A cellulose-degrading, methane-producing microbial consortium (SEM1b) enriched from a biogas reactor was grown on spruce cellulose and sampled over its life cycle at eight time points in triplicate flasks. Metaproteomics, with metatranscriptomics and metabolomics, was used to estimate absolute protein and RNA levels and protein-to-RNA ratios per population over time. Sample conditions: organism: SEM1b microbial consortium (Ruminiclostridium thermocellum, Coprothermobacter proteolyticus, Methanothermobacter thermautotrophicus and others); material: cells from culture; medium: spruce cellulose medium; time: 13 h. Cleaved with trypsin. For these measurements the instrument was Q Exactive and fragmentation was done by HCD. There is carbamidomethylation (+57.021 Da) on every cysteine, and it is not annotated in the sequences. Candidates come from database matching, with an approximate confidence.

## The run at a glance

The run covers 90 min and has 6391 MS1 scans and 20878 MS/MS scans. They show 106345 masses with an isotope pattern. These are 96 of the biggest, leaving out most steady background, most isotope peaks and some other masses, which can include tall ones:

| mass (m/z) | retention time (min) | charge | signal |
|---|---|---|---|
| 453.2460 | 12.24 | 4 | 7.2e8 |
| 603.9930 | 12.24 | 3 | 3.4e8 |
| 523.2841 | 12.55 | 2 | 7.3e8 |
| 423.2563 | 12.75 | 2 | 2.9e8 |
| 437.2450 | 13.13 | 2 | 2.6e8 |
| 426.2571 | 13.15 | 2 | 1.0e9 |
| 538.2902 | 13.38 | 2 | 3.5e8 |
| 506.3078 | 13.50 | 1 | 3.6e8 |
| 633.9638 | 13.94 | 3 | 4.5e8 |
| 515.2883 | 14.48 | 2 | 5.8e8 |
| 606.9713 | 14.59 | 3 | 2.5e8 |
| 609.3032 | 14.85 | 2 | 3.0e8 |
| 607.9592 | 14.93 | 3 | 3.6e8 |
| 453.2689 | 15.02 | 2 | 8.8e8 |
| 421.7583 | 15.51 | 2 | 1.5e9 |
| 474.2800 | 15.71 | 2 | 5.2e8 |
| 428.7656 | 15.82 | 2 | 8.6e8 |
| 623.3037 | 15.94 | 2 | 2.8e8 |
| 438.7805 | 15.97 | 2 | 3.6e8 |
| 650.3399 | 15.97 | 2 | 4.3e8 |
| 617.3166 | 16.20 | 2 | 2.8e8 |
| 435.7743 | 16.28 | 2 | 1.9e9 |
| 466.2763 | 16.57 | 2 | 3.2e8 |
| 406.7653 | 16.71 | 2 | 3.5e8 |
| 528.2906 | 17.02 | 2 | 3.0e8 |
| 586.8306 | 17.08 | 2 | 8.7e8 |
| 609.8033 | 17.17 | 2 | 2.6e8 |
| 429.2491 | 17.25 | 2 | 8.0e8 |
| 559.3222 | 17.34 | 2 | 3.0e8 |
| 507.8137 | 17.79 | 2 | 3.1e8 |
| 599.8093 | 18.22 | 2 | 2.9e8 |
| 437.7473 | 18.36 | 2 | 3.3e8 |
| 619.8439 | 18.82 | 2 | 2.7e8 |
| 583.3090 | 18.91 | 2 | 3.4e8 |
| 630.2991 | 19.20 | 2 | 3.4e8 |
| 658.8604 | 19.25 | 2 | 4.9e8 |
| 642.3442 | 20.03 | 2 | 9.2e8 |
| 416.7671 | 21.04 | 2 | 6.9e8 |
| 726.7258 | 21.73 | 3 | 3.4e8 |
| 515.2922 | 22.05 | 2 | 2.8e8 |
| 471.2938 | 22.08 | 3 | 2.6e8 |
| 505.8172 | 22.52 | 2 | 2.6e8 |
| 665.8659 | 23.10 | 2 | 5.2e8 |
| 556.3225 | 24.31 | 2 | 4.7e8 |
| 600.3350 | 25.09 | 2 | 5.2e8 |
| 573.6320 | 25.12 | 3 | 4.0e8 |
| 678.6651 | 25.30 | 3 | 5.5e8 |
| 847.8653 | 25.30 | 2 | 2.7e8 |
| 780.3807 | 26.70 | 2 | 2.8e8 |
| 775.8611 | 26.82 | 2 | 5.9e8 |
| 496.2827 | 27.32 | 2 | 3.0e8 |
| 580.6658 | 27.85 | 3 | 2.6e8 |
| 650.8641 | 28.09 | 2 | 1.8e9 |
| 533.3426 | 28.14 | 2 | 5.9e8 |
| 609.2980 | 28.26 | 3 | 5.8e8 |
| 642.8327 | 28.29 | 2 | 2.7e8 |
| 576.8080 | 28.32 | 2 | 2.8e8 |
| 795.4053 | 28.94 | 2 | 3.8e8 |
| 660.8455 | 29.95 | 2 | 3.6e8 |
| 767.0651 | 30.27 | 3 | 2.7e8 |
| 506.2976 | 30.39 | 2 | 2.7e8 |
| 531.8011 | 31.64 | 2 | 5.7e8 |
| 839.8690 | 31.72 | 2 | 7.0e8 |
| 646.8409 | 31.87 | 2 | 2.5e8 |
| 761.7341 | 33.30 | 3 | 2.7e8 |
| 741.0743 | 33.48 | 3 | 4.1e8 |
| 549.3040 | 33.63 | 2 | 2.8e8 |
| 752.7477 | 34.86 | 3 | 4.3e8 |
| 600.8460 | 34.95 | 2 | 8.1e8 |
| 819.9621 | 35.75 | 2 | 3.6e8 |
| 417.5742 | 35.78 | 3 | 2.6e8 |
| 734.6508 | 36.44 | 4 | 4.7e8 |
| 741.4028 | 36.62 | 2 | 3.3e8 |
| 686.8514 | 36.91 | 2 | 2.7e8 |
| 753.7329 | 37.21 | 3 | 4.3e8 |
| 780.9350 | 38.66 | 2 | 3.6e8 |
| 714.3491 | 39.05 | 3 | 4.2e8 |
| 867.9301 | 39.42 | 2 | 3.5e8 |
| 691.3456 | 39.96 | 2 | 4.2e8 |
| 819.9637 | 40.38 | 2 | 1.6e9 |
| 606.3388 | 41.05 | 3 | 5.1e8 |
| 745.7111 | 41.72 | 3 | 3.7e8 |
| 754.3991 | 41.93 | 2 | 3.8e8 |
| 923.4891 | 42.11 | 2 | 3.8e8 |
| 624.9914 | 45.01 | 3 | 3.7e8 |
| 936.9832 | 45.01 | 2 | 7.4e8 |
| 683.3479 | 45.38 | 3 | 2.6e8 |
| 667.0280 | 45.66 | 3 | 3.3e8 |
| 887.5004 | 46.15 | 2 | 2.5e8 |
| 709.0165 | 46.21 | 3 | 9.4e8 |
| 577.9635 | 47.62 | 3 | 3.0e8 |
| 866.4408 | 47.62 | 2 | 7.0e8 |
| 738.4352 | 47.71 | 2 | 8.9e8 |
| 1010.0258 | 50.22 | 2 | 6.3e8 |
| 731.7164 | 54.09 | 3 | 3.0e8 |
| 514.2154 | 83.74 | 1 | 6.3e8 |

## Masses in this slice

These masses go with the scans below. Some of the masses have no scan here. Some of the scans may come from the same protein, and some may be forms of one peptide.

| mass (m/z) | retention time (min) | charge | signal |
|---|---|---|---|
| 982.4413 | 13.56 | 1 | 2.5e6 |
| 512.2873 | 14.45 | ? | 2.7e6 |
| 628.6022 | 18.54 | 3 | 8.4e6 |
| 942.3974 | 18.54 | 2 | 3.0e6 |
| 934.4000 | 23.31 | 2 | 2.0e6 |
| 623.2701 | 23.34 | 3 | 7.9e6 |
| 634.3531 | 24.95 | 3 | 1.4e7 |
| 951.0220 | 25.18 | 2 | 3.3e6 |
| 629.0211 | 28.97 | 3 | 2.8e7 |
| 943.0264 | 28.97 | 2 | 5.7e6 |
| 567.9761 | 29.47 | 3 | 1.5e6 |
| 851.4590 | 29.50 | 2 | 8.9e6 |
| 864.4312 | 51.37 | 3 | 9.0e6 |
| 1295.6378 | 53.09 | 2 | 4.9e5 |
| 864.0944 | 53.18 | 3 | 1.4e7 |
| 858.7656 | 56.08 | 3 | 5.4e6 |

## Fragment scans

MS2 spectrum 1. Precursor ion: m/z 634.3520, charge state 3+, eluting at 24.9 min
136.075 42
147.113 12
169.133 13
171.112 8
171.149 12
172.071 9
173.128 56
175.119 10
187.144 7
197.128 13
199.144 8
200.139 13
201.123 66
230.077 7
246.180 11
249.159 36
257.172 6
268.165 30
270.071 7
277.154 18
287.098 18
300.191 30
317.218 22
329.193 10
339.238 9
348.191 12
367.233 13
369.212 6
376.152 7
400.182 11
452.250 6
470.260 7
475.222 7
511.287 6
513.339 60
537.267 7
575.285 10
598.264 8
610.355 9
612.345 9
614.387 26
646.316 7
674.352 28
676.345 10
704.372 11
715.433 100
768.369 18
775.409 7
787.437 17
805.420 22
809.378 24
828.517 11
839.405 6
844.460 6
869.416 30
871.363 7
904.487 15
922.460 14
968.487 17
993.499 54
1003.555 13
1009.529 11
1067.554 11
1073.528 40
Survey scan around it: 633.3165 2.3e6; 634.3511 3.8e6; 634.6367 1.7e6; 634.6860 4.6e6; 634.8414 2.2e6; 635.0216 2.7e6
Identified fragments:
- y1, 147.113
- y2, 246.180
- y3, 317.218
- y5, 513.339
- y5^2, 257.172
- y6, 614.387
- y7, 715.433
- y8, 828.517
- b2, 200.139
- b5, 575.285
- b6, 674.352
- b7, 787.437
- b8, 844.460
- b10, 1073.528
- b10^2, 537.267
- y3-NH3, 300.191
- b5-CH4SO, 511.287
- b6-CH4SO, 610.355
- b10-CH4SO, 1009.529
- PVA internal, 268.165
- GND internal, 287.098
- PVAV internal, 367.233
- TPVA internal, 369.212
- LDM[Oxidation] internal, 376.152
- LGND internal, 400.182
- LDM[Oxidation]V internal, 475.222
Candidate: AKLDM[Oxidation]VLGNDITTPVAVK
Posterior probability: 0.99
Could also be: none
Source protein: 3-isopropylmalate dehydratase large subunit (leuC, A3DHI4, Acetivibrio thermocellus)

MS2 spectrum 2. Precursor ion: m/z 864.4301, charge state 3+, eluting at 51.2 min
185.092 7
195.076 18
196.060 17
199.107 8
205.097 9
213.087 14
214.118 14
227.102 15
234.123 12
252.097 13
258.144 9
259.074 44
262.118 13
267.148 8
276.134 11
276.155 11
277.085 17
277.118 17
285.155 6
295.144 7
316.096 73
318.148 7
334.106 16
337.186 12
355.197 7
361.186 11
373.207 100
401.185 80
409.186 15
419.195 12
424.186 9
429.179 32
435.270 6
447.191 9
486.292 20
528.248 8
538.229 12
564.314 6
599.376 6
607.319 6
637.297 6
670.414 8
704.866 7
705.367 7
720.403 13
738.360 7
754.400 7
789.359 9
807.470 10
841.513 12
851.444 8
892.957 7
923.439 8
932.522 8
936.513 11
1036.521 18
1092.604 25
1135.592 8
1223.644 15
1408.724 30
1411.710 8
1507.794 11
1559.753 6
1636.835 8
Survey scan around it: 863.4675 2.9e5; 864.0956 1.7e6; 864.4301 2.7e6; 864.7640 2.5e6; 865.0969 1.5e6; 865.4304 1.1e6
Identified fragments:
- y2, 276.155
- y3, 373.207
- y4, 486.292
- y5, 599.376
- y6, 670.414
- y7, 807.470
- y8, 936.513
- y10, 1092.604
- y11, 1223.644
- y13, 1408.724
- y13^2, 704.866
- y14, 1507.794
- y14^2, 754.400
- y15, 1636.835
- b2, 277.085
- b3, 334.106
- b4, 447.191
- y2-H2O, 258.144
- y3-H2O, 355.197
- b2-CH4SO, 213.087
- b2-H2O, 259.074
- b3-H2O, 316.096
- b4-H2O, 429.179
- b5-H2O, 528.248
- b7-H2O, 789.359
- a4, 419.195
- PE-CO internal, 199.107
- VN internal, 214.118
- PE internal, 227.102
- NF-CO internal, 234.123
- NF internal, 262.118
- FF-CO internal, 267.148
- FE internal, 277.118
- VGQ internal, 285.155
- FF internal, 295.144
- M[Oxidation]GI internal, 318.148
- VNF internal, 361.186
- NFF internal, 409.186
- FFE internal, 424.186
- HALL internal, 435.270
- NFFE internal, 538.229
- y13^2 M+1, 705.367
Candidate: EM[Oxidation]GIVNFFEVGQMGVEHALLPEK picked at isotope +1
Posterior probability: 0.99
Could also be: none
Source protein: 3-isopropylmalate dehydratase large subunit (leuC, A3DHI4, Acetivibrio thermocellus)

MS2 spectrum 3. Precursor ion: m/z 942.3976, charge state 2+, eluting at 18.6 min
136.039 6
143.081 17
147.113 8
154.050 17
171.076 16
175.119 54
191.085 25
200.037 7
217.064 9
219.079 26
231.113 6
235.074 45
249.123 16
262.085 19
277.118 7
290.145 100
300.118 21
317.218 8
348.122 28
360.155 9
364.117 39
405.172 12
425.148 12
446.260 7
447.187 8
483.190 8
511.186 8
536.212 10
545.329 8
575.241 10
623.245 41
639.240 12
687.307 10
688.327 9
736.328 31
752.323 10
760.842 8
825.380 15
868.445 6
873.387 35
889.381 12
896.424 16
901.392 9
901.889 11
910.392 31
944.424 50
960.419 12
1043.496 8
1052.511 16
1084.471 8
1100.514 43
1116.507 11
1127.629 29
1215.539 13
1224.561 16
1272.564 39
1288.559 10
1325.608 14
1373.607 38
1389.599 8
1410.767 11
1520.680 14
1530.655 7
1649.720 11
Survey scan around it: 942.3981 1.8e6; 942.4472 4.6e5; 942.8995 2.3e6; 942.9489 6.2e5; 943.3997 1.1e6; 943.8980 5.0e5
Identified fragments:
- y1, 175.119
- y2, 290.145
- y3, 405.172
- y4, 536.212
- y5, 623.245
- y6, 736.328
- y7, 873.387
- y8, 944.424
- y9, 1043.496
- y10, 1100.514
- y11, 1215.539
- y12, 1272.564
- y13, 1373.607
- y13^2, 687.307
- y14, 1520.680
- y14^2, 760.842
- y15, 1649.720
- b2, 235.074
- b3, 364.117
- b4, 511.186
- y14-NH3^2, 752.323
- b2-CH4SO, 171.076
- b2-H2O, 217.064
- b3-CH4SO, 300.118
- b4-CH4SO, 447.187
- b11-CH4SO, 1084.471
- b15-CH4SO, 1530.655
- a4, 483.190
- prec-CH4SO^2, 910.392
- SM-CO internal, 191.085
- SM internal, 219.079
- FT-H2O internal, 231.113
- FT internal, 249.123
- EF internal, 277.118
Candidate: SM[Oxidation]EFTGDGVAHLSMDDR
Posterior probability: 0.99
Could also be: none
Source protein: 3-isopropylmalate dehydratase large subunit (leuC, A3DHI4, Acetivibrio thermocellus)

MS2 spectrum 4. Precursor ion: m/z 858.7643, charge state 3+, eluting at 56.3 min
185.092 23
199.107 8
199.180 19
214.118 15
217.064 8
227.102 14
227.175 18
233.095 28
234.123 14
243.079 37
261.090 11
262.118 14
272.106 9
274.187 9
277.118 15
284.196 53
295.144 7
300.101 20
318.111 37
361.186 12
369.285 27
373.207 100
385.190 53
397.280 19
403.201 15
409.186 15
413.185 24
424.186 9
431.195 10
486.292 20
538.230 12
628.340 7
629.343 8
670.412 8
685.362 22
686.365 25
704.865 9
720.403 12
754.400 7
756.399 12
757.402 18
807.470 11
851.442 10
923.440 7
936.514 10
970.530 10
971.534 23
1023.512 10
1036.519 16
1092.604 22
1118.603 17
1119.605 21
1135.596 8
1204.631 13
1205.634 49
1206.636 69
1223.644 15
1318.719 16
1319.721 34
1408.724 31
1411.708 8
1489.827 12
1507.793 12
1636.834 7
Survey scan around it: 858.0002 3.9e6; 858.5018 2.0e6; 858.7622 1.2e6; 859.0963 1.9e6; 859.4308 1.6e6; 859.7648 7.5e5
Identified fragments:
- y3, 373.207
- y4, 486.292
- y6, 670.412
- y7, 807.470
- y8, 936.514
- y10, 1092.604
- y11, 1223.644
- y13, 1408.724
- y13^2, 704.865
- y14, 1507.793
- y14^2, 754.400
- y15, 1636.834
- b2, 261.090
- b3, 318.111
- b4, 431.195
- y11-H2O, 1205.634
- b2-H2O, 243.079
- b3-H2O, 300.101
- b4-H2O, 413.185
- a2, 233.095
- a4, 403.201
- PE-CO internal, 199.107
- VN internal, 214.118
- PE internal, 227.102
- NF-CO internal, 234.123
- NF internal, 262.118
- FE internal, 277.118
- FF internal, 295.144
- VNF internal, 361.186
- NFF internal, 409.186
- FFE internal, 424.186
- NFFE internal, 538.230
- y11-H2O M+1, 1206.636
Candidate: EMGIVNFFEVGQMGVEHALLPEK
Posterior probability: 0.99
Could also be: none
Source protein: 3-isopropylmalate dehydratase large subunit (leuC, A3DHI4, Acetivibrio thermocellus)
Apparently also in the isolation window: LLGLISFLTAGPQEVR [z=2] - b2 227.175, y2 274.187, b3 284.196, b4 397.280, y5 628.340, y6 685.362, y7 756.399, y9 970.530, y11 1204.631

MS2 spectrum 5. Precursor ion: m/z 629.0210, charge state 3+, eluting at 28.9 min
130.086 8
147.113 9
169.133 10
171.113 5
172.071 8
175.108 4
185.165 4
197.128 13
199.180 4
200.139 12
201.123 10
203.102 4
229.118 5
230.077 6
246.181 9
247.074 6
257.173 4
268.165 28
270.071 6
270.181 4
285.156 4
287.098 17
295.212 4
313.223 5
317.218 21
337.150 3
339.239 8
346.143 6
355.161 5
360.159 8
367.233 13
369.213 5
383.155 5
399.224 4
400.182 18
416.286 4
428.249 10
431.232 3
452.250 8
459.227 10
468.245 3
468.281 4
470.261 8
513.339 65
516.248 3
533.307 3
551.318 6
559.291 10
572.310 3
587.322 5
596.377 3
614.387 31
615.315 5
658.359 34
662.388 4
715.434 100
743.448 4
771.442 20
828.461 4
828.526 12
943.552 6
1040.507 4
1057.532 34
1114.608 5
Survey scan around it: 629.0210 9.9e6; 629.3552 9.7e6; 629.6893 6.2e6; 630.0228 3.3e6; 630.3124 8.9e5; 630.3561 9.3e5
Compared with scan 1, the neutral mass is about 15.99 Da lighter. The peaks in common include that scan's b2, y1, y2, y3, y5, y5^2, y6 and y7. Shifted by that mass: scan 1's b5 to 559.291, b6 to 658.359, b7 to 771.442, b8 to 828.461, b10 to 1057.532.
Identified fragments:
- y1, 147.113
- y2, 246.181
- y3, 317.218
- y4, 416.286
- y5, 513.339
- y5^2, 257.173
- y6, 614.387
- y7, 715.434
- y9, 943.552
- y11, 1114.608
- b2, 200.139
- b3, 313.223
- b4, 428.249
- b5, 559.291
- b6, 658.359
- b7, 771.442
- b8, 828.461
- b10, 1057.532
- y1-NH3, 130.086
- y6-H2O, 596.377
- b3-H2O, 295.212
- b10-NH3, 1040.507
- a7, 743.448
- PV-CO internal, 169.133
- LG internal, 171.113
- GN internal, 172.071
- TT-CO internal, 175.108
- PV internal, 197.128
- LD-CO internal, 201.123
- TT internal, 203.102
- LD internal, 229.118
- ND internal, 230.077
- DM internal, 247.074
- PVA internal, 268.165
- VLG internal, 270.181
- LGN internal, 285.156
- GND internal, 287.098
- DMV internal, 346.143
- LDM internal, 360.159
- PVAV internal, 367.233
- TPVA internal, 369.213
- TTPV internal, 399.224
- LGND internal, 400.182
- LDMV internal, 459.227
Candidate: AKLDMVLGNDITTPVAVK
Posterior probability: 0.99
Could also be: none
Source protein: 3-isopropylmalate dehydratase large subunit (leuC, A3DHI4, Acetivibrio thermocellus)

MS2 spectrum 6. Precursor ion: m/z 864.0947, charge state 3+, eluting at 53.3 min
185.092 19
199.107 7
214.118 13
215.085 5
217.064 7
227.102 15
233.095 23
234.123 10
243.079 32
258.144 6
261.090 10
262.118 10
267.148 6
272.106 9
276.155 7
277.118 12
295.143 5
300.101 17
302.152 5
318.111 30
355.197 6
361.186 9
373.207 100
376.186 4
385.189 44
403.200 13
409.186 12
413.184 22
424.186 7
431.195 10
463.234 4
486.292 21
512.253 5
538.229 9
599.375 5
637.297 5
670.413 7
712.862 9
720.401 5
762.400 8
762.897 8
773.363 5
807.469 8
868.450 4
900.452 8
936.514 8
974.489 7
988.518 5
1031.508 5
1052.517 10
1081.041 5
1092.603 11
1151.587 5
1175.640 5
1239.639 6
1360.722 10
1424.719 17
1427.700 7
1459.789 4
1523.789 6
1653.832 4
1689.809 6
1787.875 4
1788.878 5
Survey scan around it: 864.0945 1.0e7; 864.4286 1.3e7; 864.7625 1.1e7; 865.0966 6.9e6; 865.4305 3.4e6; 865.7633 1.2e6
Compared with scan 4, this peptide measures about 15.99 Da heavier. Shared peaks include scan 4's b3, b4, y3, y4, y6, y7, y8 and y10. Moved by the same mass, divided by the ion's charge: that scan's y11 to 1239.639, y13 to 1424.719, y13^2 to 712.862, y14 to 1523.789, y14^2 to 762.400.
Identified fragments:
- y2, 276.155
- y3, 373.207
- y4, 486.292
- y5, 599.375
- y6, 670.413
- y7, 807.469
- y8, 936.514
- y10, 1092.603
- y11, 1239.639
- y13, 1424.719
- y13^2, 712.862
- y14, 1523.789
- y14^2, 762.400
- y16^2, 900.452
- b2, 261.090
- b3, 318.111
- b4, 431.195
- y2-H2O, 258.144
- y3-H2O, 355.197
- y11-CH4SO, 1175.640
- y13-CH4SO, 1360.722
- y14-CH4SO, 1459.789
- y16-CH4SO^2, 868.450
- b2-H2O, 243.079
- b3-H2O, 300.101
- b4-H2O, 413.184
- b5-H2O, 512.253
- b7-H2O, 773.363
- a2, 233.095
- a4, 403.200
- PE-CO internal, 199.107
- VN internal, 214.118
- PE internal, 227.102
- NF-CO internal, 234.123
- NF internal, 262.118
- FF-CO internal, 267.148
- FE internal, 277.118
- FF internal, 295.143
- MGI internal, 302.152
- VNF internal, 361.186
- FEV internal, 376.186
- NFF internal, 409.186
- FFE internal, 424.186
- NFFE internal, 538.229
- y14^2 M+1, 762.897
Candidate: EMGIVNFFEVGQM[Oxidation]GVEHALLPEK
Posterior probability: 0.99
Could also be: none
Source protein: 3-isopropylmalate dehydratase large subunit (leuC, A3DHI4, Acetivibrio thermocellus)

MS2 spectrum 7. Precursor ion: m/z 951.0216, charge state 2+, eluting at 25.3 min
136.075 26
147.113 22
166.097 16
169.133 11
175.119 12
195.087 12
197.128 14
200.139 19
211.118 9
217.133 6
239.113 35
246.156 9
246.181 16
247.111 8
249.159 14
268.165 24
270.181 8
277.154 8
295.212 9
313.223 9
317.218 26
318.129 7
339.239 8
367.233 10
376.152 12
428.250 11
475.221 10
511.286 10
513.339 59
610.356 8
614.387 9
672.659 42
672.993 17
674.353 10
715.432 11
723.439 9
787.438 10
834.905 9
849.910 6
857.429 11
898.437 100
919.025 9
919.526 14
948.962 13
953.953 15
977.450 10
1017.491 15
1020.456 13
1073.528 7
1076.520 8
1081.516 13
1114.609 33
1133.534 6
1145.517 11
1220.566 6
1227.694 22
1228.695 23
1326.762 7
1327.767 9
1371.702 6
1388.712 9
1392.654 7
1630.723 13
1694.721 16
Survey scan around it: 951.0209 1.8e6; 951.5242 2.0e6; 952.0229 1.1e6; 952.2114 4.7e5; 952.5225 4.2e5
Same neutral mass as scan 1, at another charge and at about the same time. The peaks in common include scan 1's b7, b10, y1, y2, y3, y5, y6 and y7.
Identified fragments:
- y1, 147.113
- y2, 246.181
- y3, 317.218
- y5, 513.339
- y6, 614.387
- y7, 715.432
- y11, 1114.609
- y12, 1227.694
- y13, 1326.762
- b2, 200.139
- b3, 313.223
- b4, 428.250
- b6, 674.353
- b7, 787.438
- b10, 1073.528
- b13, 1388.712
- b3-H2O, 295.212
- b5-CH4SO, 511.286
- b6-CH4SO, 610.356
- b7-CH4SO, 723.439
- prec-CH4SO^2, 919.025
- PVA internal, 268.165
- VLG internal, 270.181
- PVAV internal, 367.233
- LDM[Oxidation] internal, 376.152
- LDM[Oxidation]V internal, 475.221
- prec-CH4SO^2 M+1, 919.526
- y12 M+1, 1228.695
- y13 M+1, 1327.767
Candidate: AKLDM[Oxidation]VLGNDITTPVAVK
Posterior probability: 0.99
Could also be: none
Source protein: 3-isopropylmalate dehydratase large subunit (leuC, A3DHI4, Acetivibrio thermocellus)

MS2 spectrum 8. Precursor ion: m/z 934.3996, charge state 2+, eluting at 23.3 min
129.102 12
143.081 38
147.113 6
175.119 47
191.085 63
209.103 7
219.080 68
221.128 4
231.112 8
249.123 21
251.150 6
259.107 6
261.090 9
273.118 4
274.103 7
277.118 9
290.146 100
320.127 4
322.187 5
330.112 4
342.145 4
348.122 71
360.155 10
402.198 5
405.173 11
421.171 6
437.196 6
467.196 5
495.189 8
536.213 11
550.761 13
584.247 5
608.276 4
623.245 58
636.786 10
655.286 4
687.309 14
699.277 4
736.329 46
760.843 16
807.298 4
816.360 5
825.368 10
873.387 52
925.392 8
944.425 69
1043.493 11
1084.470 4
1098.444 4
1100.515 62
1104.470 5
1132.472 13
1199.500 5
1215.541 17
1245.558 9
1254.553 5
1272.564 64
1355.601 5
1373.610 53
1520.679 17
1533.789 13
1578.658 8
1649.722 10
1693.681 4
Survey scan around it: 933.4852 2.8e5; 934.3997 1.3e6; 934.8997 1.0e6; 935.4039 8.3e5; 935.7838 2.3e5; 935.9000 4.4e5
Compared with scan 3, this peptide measures about 16.00 Da lighter. Shared peaks include scan 3's y10, y11, y12, y13, y13^2, y14, y14^2 and y15. Moved by the same mass: scan 3's b2 to 219.080, b3 to 348.122, b4 to 495.189.
Identified fragments:
- y1, 175.119
- y2, 290.146
- y3, 405.173
- y4, 536.213
- y5, 623.245
- y6, 736.329
- y7, 873.387
- y8, 944.425
- y9, 1043.493
- y10, 1100.515
- y10^2, 550.761
- y11, 1215.541
- y11^2, 608.276
- y12, 1272.564
- y12^2, 636.786
- y13, 1373.610
- y13^2, 687.309
- y14, 1520.679
- y14^2, 760.843
- y15, 1649.722
- y15^2, 825.368
- b2, 219.080
- b3, 348.122
- b4, 495.189
- b11, 1132.472
- b12, 1245.558
- b15, 1578.658
- b16, 1693.681
- y2-NH3, 273.118
- y12-H2O, 1254.553
- y13-H2O, 1355.601
- y15-H2O^2, 816.360
- b3-H2O, 330.112
- b8-H2O, 807.298
- a2, 191.085
- a3, 320.127
- a4, 467.196
- a11, 1104.470
- prec-H2O^2, 925.392
- AH internal, 209.103
- FT-CO internal, 221.128
- FT-H2O internal, 231.112
- FT internal, 249.123
- HL internal, 251.150
- EF-H2O internal, 259.107
- ME internal, 261.090
- TGD internal, 274.103
- EF internal, 277.118
- AHL internal, 322.187
- FTGD internal, 421.171
Candidate: SMEFTGDGVAHLSMDDR
Posterior probability: 0.99
Could also be: none
Source protein: 3-isopropylmalate dehydratase large subunit (leuC, A3DHI4, Acetivibrio thermocellus)

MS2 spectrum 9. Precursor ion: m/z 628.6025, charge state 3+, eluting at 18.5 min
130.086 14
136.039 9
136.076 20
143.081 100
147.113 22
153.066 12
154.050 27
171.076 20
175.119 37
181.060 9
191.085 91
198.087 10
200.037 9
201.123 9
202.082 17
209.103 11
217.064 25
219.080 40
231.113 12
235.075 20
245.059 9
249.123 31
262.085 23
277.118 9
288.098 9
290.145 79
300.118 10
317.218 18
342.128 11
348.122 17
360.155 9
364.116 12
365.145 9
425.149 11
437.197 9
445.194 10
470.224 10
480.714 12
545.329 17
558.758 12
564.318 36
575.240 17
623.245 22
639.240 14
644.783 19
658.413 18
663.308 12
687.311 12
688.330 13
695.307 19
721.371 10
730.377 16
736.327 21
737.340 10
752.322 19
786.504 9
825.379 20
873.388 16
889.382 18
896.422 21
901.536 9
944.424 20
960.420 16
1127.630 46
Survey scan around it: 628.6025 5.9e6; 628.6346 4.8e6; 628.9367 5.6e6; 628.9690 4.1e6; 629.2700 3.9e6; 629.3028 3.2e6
Relative to scan 8, the neutral mass is about 16.00 Da heavier. The peaks in common include scan 8's b2, b3, y1 and y2. Shifted by that mass, divided by the ion's charge: that scan's y5 to 639.240, y6 to 752.322, y7 to 889.382, y8 to 960.420, y10^2 to 558.758.
Identified fragments:
- y1, 175.119
- y2, 290.145
- y5, 639.240
- y6, 752.322
- y7, 889.382
- y7^2, 445.194
- y8, 960.420
- y8^2, 480.714
- y10^2, 558.758
- y12^2, 644.783
- y13^2, 695.307
- b2, 219.080
- b3, 348.122
- y5-CH4SO, 575.240
- y6-CH4SO, 688.330
- y7-CH4SO, 825.379
- y8-CH4SO, 896.422
- y13-CH4SO^2, 663.308
- a2, 191.085
Candidate: SMEFTGDGVAHLSM[Oxidation]DDR
Posterior probability: 0.99
Could also be: none
Source protein: 3-isopropylmalate dehydratase large subunit (leuC, A3DHI4, Acetivibrio thermocellus)

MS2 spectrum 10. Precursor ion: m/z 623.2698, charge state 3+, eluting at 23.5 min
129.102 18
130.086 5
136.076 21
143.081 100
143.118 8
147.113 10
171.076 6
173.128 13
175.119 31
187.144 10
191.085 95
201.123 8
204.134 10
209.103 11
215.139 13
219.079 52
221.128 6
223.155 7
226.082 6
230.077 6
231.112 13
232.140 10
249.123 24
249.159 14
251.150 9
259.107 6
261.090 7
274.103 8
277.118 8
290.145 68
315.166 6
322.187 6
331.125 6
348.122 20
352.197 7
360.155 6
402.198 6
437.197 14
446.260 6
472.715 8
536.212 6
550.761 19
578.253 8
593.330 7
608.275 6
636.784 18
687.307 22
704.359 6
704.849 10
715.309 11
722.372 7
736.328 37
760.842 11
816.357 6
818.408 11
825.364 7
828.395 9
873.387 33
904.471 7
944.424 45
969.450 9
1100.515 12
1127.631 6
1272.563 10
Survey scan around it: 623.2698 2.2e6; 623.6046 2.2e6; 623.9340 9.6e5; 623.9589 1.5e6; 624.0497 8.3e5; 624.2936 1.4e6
Same neutral mass as scan 8, in a different charge state and at about the same time. Recurring here: scan 8's y10, y10^2, y11^2, y12, y12^2, y13^2, y14^2 and y15^2.
Identified fragments:
- y1, 175.119
- y2, 290.145
- y4, 536.212
- y6, 736.328
- y7, 873.387
- y7^2, 437.197
- y8, 944.424
- y8^2, 472.715
- y10, 1100.515
- y10^2, 550.761
- y11^2, 608.275
- y12, 1272.563
- y12^2, 636.784
- y13^2, 687.307
- y14^2, 760.842
- y15^2, 825.364
- b2, 219.079
- b3, 348.122
- y6-NH3^2, 360.155
- y15-H2O^2, 816.357
- a2, 191.085
- LS-CO internal, 173.128
- LS internal, 201.123
- AH internal, 209.103
- FT-CO internal, 221.128
- HL-CO internal, 223.155
- GDG internal, 230.077
- FT-H2O internal, 231.112
- FT internal, 249.123
- HL internal, 251.150
- EF-H2O internal, 259.107
- ME internal, 261.090
- TGD internal, 274.103
- EF internal, 277.118
- AHL internal, 322.187
- TGDG internal, 331.125
Candidate: SMEFTGDGVAHLSMDDR
Posterior probability: 0.99
Could also be: none
Source protein: 3-isopropylmalate dehydratase large subunit (leuC, A3DHI4, Acetivibrio thermocellus)

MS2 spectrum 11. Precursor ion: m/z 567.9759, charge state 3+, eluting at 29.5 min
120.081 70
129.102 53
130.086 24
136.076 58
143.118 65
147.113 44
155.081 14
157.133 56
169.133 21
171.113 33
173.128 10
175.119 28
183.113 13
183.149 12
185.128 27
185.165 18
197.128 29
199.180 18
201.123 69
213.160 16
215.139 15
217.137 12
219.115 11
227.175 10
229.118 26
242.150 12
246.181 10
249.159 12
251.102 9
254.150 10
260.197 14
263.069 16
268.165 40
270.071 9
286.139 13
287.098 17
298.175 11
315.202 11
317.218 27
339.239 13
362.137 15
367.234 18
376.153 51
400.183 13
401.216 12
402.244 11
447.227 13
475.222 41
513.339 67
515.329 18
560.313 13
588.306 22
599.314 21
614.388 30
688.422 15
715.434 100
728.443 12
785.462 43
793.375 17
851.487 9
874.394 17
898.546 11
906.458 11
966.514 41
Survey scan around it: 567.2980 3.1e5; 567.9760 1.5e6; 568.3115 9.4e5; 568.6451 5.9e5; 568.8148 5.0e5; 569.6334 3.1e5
Compared with scan 7, this peptide measures about 199.12 Da lighter. Recurring here: scan 7's y1, y2, y3, y5, y6 and y7. Moved by the same mass: scan 7's b6 to 475.222 (b4 here), b7 to 588.306 (b5 here), b10 to 874.394 (b8 here).
Identified fragments:
- y1, 147.113
- y2, 246.181
- y3, 317.218
- y5, 513.339
- y6, 614.388
- y7, 715.434
- b2, 229.118
- b3, 376.153
- b4, 475.222
- b5, 588.306
- b8, 874.394
- y1-H2O, 129.102
- y1-NH3, 130.086
- a2, 201.123
- a4, 447.227
- a5, 560.313
- PVA internal, 268.165
- GND internal, 287.098
- TPV internal, 298.175
- DM[Oxidation]V internal, 362.137
- PVAV internal, 367.234
- LGND internal, 400.183
Candidate: LDM[Oxidation]VLGNDITTPVAVK
Posterior probability: 0.99
Could also be: none
Source protein: 3-isopropylmalate dehydratase large subunit (leuC, A3DHI4, Acetivibrio thermocellus)

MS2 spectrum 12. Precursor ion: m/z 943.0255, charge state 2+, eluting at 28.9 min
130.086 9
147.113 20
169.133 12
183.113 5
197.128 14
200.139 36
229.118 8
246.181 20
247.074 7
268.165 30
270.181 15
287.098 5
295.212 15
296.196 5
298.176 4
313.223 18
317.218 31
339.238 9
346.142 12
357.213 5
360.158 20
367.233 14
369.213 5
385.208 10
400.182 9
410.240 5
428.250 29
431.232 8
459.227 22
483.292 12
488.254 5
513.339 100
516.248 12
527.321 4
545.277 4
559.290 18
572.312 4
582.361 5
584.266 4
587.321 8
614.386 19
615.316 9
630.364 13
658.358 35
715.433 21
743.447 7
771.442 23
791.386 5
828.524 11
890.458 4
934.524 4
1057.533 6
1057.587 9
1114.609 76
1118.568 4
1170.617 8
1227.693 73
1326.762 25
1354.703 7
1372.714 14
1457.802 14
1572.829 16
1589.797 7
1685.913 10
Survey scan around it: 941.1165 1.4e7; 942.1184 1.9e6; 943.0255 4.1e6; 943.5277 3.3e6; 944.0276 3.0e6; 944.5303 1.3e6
The same neutral mass as scan 5, at another charge and at about the same time. Recurring here: scan 5's b10, y1, y2, y3, y5, y6, y7 and y11.
Identified fragments:
- y1, 147.113
- y2, 246.181
- y3, 317.218
- y5, 513.339
- y6, 614.386
- y7, 715.433
- y8, 828.524
- y10, 1057.587
- y11, 1114.609
- y12, 1227.693
- y13, 1326.762
- y14, 1457.802
- y15, 1572.829
- y16, 1685.913
- b2, 200.139
- b3, 313.223
- b4, 428.250
- b5, 559.290
- b6, 658.358
- b7, 771.442
- b10, 1057.533
- b11, 1170.617
- b13, 1372.714
- y1-NH3, 130.086
- b2-NH3, 183.113
- b3-H2O, 295.212
- b3-NH3, 296.196
- b4-H2O, 410.240
- b13-H2O, 1354.703
- a6, 630.364
- a7, 743.447
- PV-CO internal, 169.133
- PV internal, 197.128
- LD internal, 229.118
- DM internal, 247.074
- PVA internal, 268.165
- VLG internal, 270.181
- GND internal, 287.098
- TPV internal, 298.176
- DMV internal, 346.142
- KLD internal, 357.213
- LDM internal, 360.158
- PVAV internal, 367.233
- TPVA internal, 369.213
- LGND internal, 400.182
- LDMV internal, 459.227
- KLDM internal, 488.254
Candidate: AKLDMVLGNDITTPVAVK
Posterior probability: 0.99
Could also be: none
Source protein: 3-isopropylmalate dehydratase large subunit (leuC, A3DHI4, Acetivibrio thermocellus)

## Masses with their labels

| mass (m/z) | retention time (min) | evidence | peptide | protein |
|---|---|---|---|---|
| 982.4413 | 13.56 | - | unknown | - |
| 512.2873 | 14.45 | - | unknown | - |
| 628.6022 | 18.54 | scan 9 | SMEFTGDGVAHLSM[Oxidation]DDR | leuC |
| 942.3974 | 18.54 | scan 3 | SM[Oxidation]EFTGDGVAHLSMDDR | leuC |
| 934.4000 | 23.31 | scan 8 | SMEFTGDGVAHLSMDDR | leuC |
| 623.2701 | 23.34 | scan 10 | SMEFTGDGVAHLSMDDR | leuC |
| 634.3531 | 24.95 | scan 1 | AKLDM[Oxidation]VLGNDITTPVAVK | leuC |
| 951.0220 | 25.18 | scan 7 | AKLDM[Oxidation]VLGNDITTPVAVK | leuC |
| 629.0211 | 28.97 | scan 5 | AKLDMVLGNDITTPVAVK | leuC |
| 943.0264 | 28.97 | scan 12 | AKLDMVLGNDITTPVAVK | leuC |
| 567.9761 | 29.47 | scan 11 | LDM[Oxidation]VLGNDITTPVAVK | leuC |
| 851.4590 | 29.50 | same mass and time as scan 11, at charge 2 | LDM[Oxidation]VLGNDITTPVAVK | leuC |
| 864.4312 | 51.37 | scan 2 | EM[Oxidation]GIVNFFEVGQMGVEHALLPEK picked at isotope +1 | leuC |
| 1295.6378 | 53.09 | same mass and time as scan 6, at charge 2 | EMGIVNFFEVGQM[Oxidation]GVEHALLPEK | leuC |
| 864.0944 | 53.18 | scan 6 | EMGIVNFFEVGQM[Oxidation]GVEHALLPEK | leuC |
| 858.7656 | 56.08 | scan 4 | EMGIVNFFEVGQMGVEHALLPEK | leuC |

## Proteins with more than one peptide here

- Scans 1, 2, 3, 4, 5, 6, 7, 8, 9, 10, 11 and 12: 4 peptides of 3-isopropylmalate dehydratase large subunit (leuC, A3DHI4, Acetivibrio thermocellus). These scans cover residues 27-44, 88-110 and 195-211 of its 419 residues.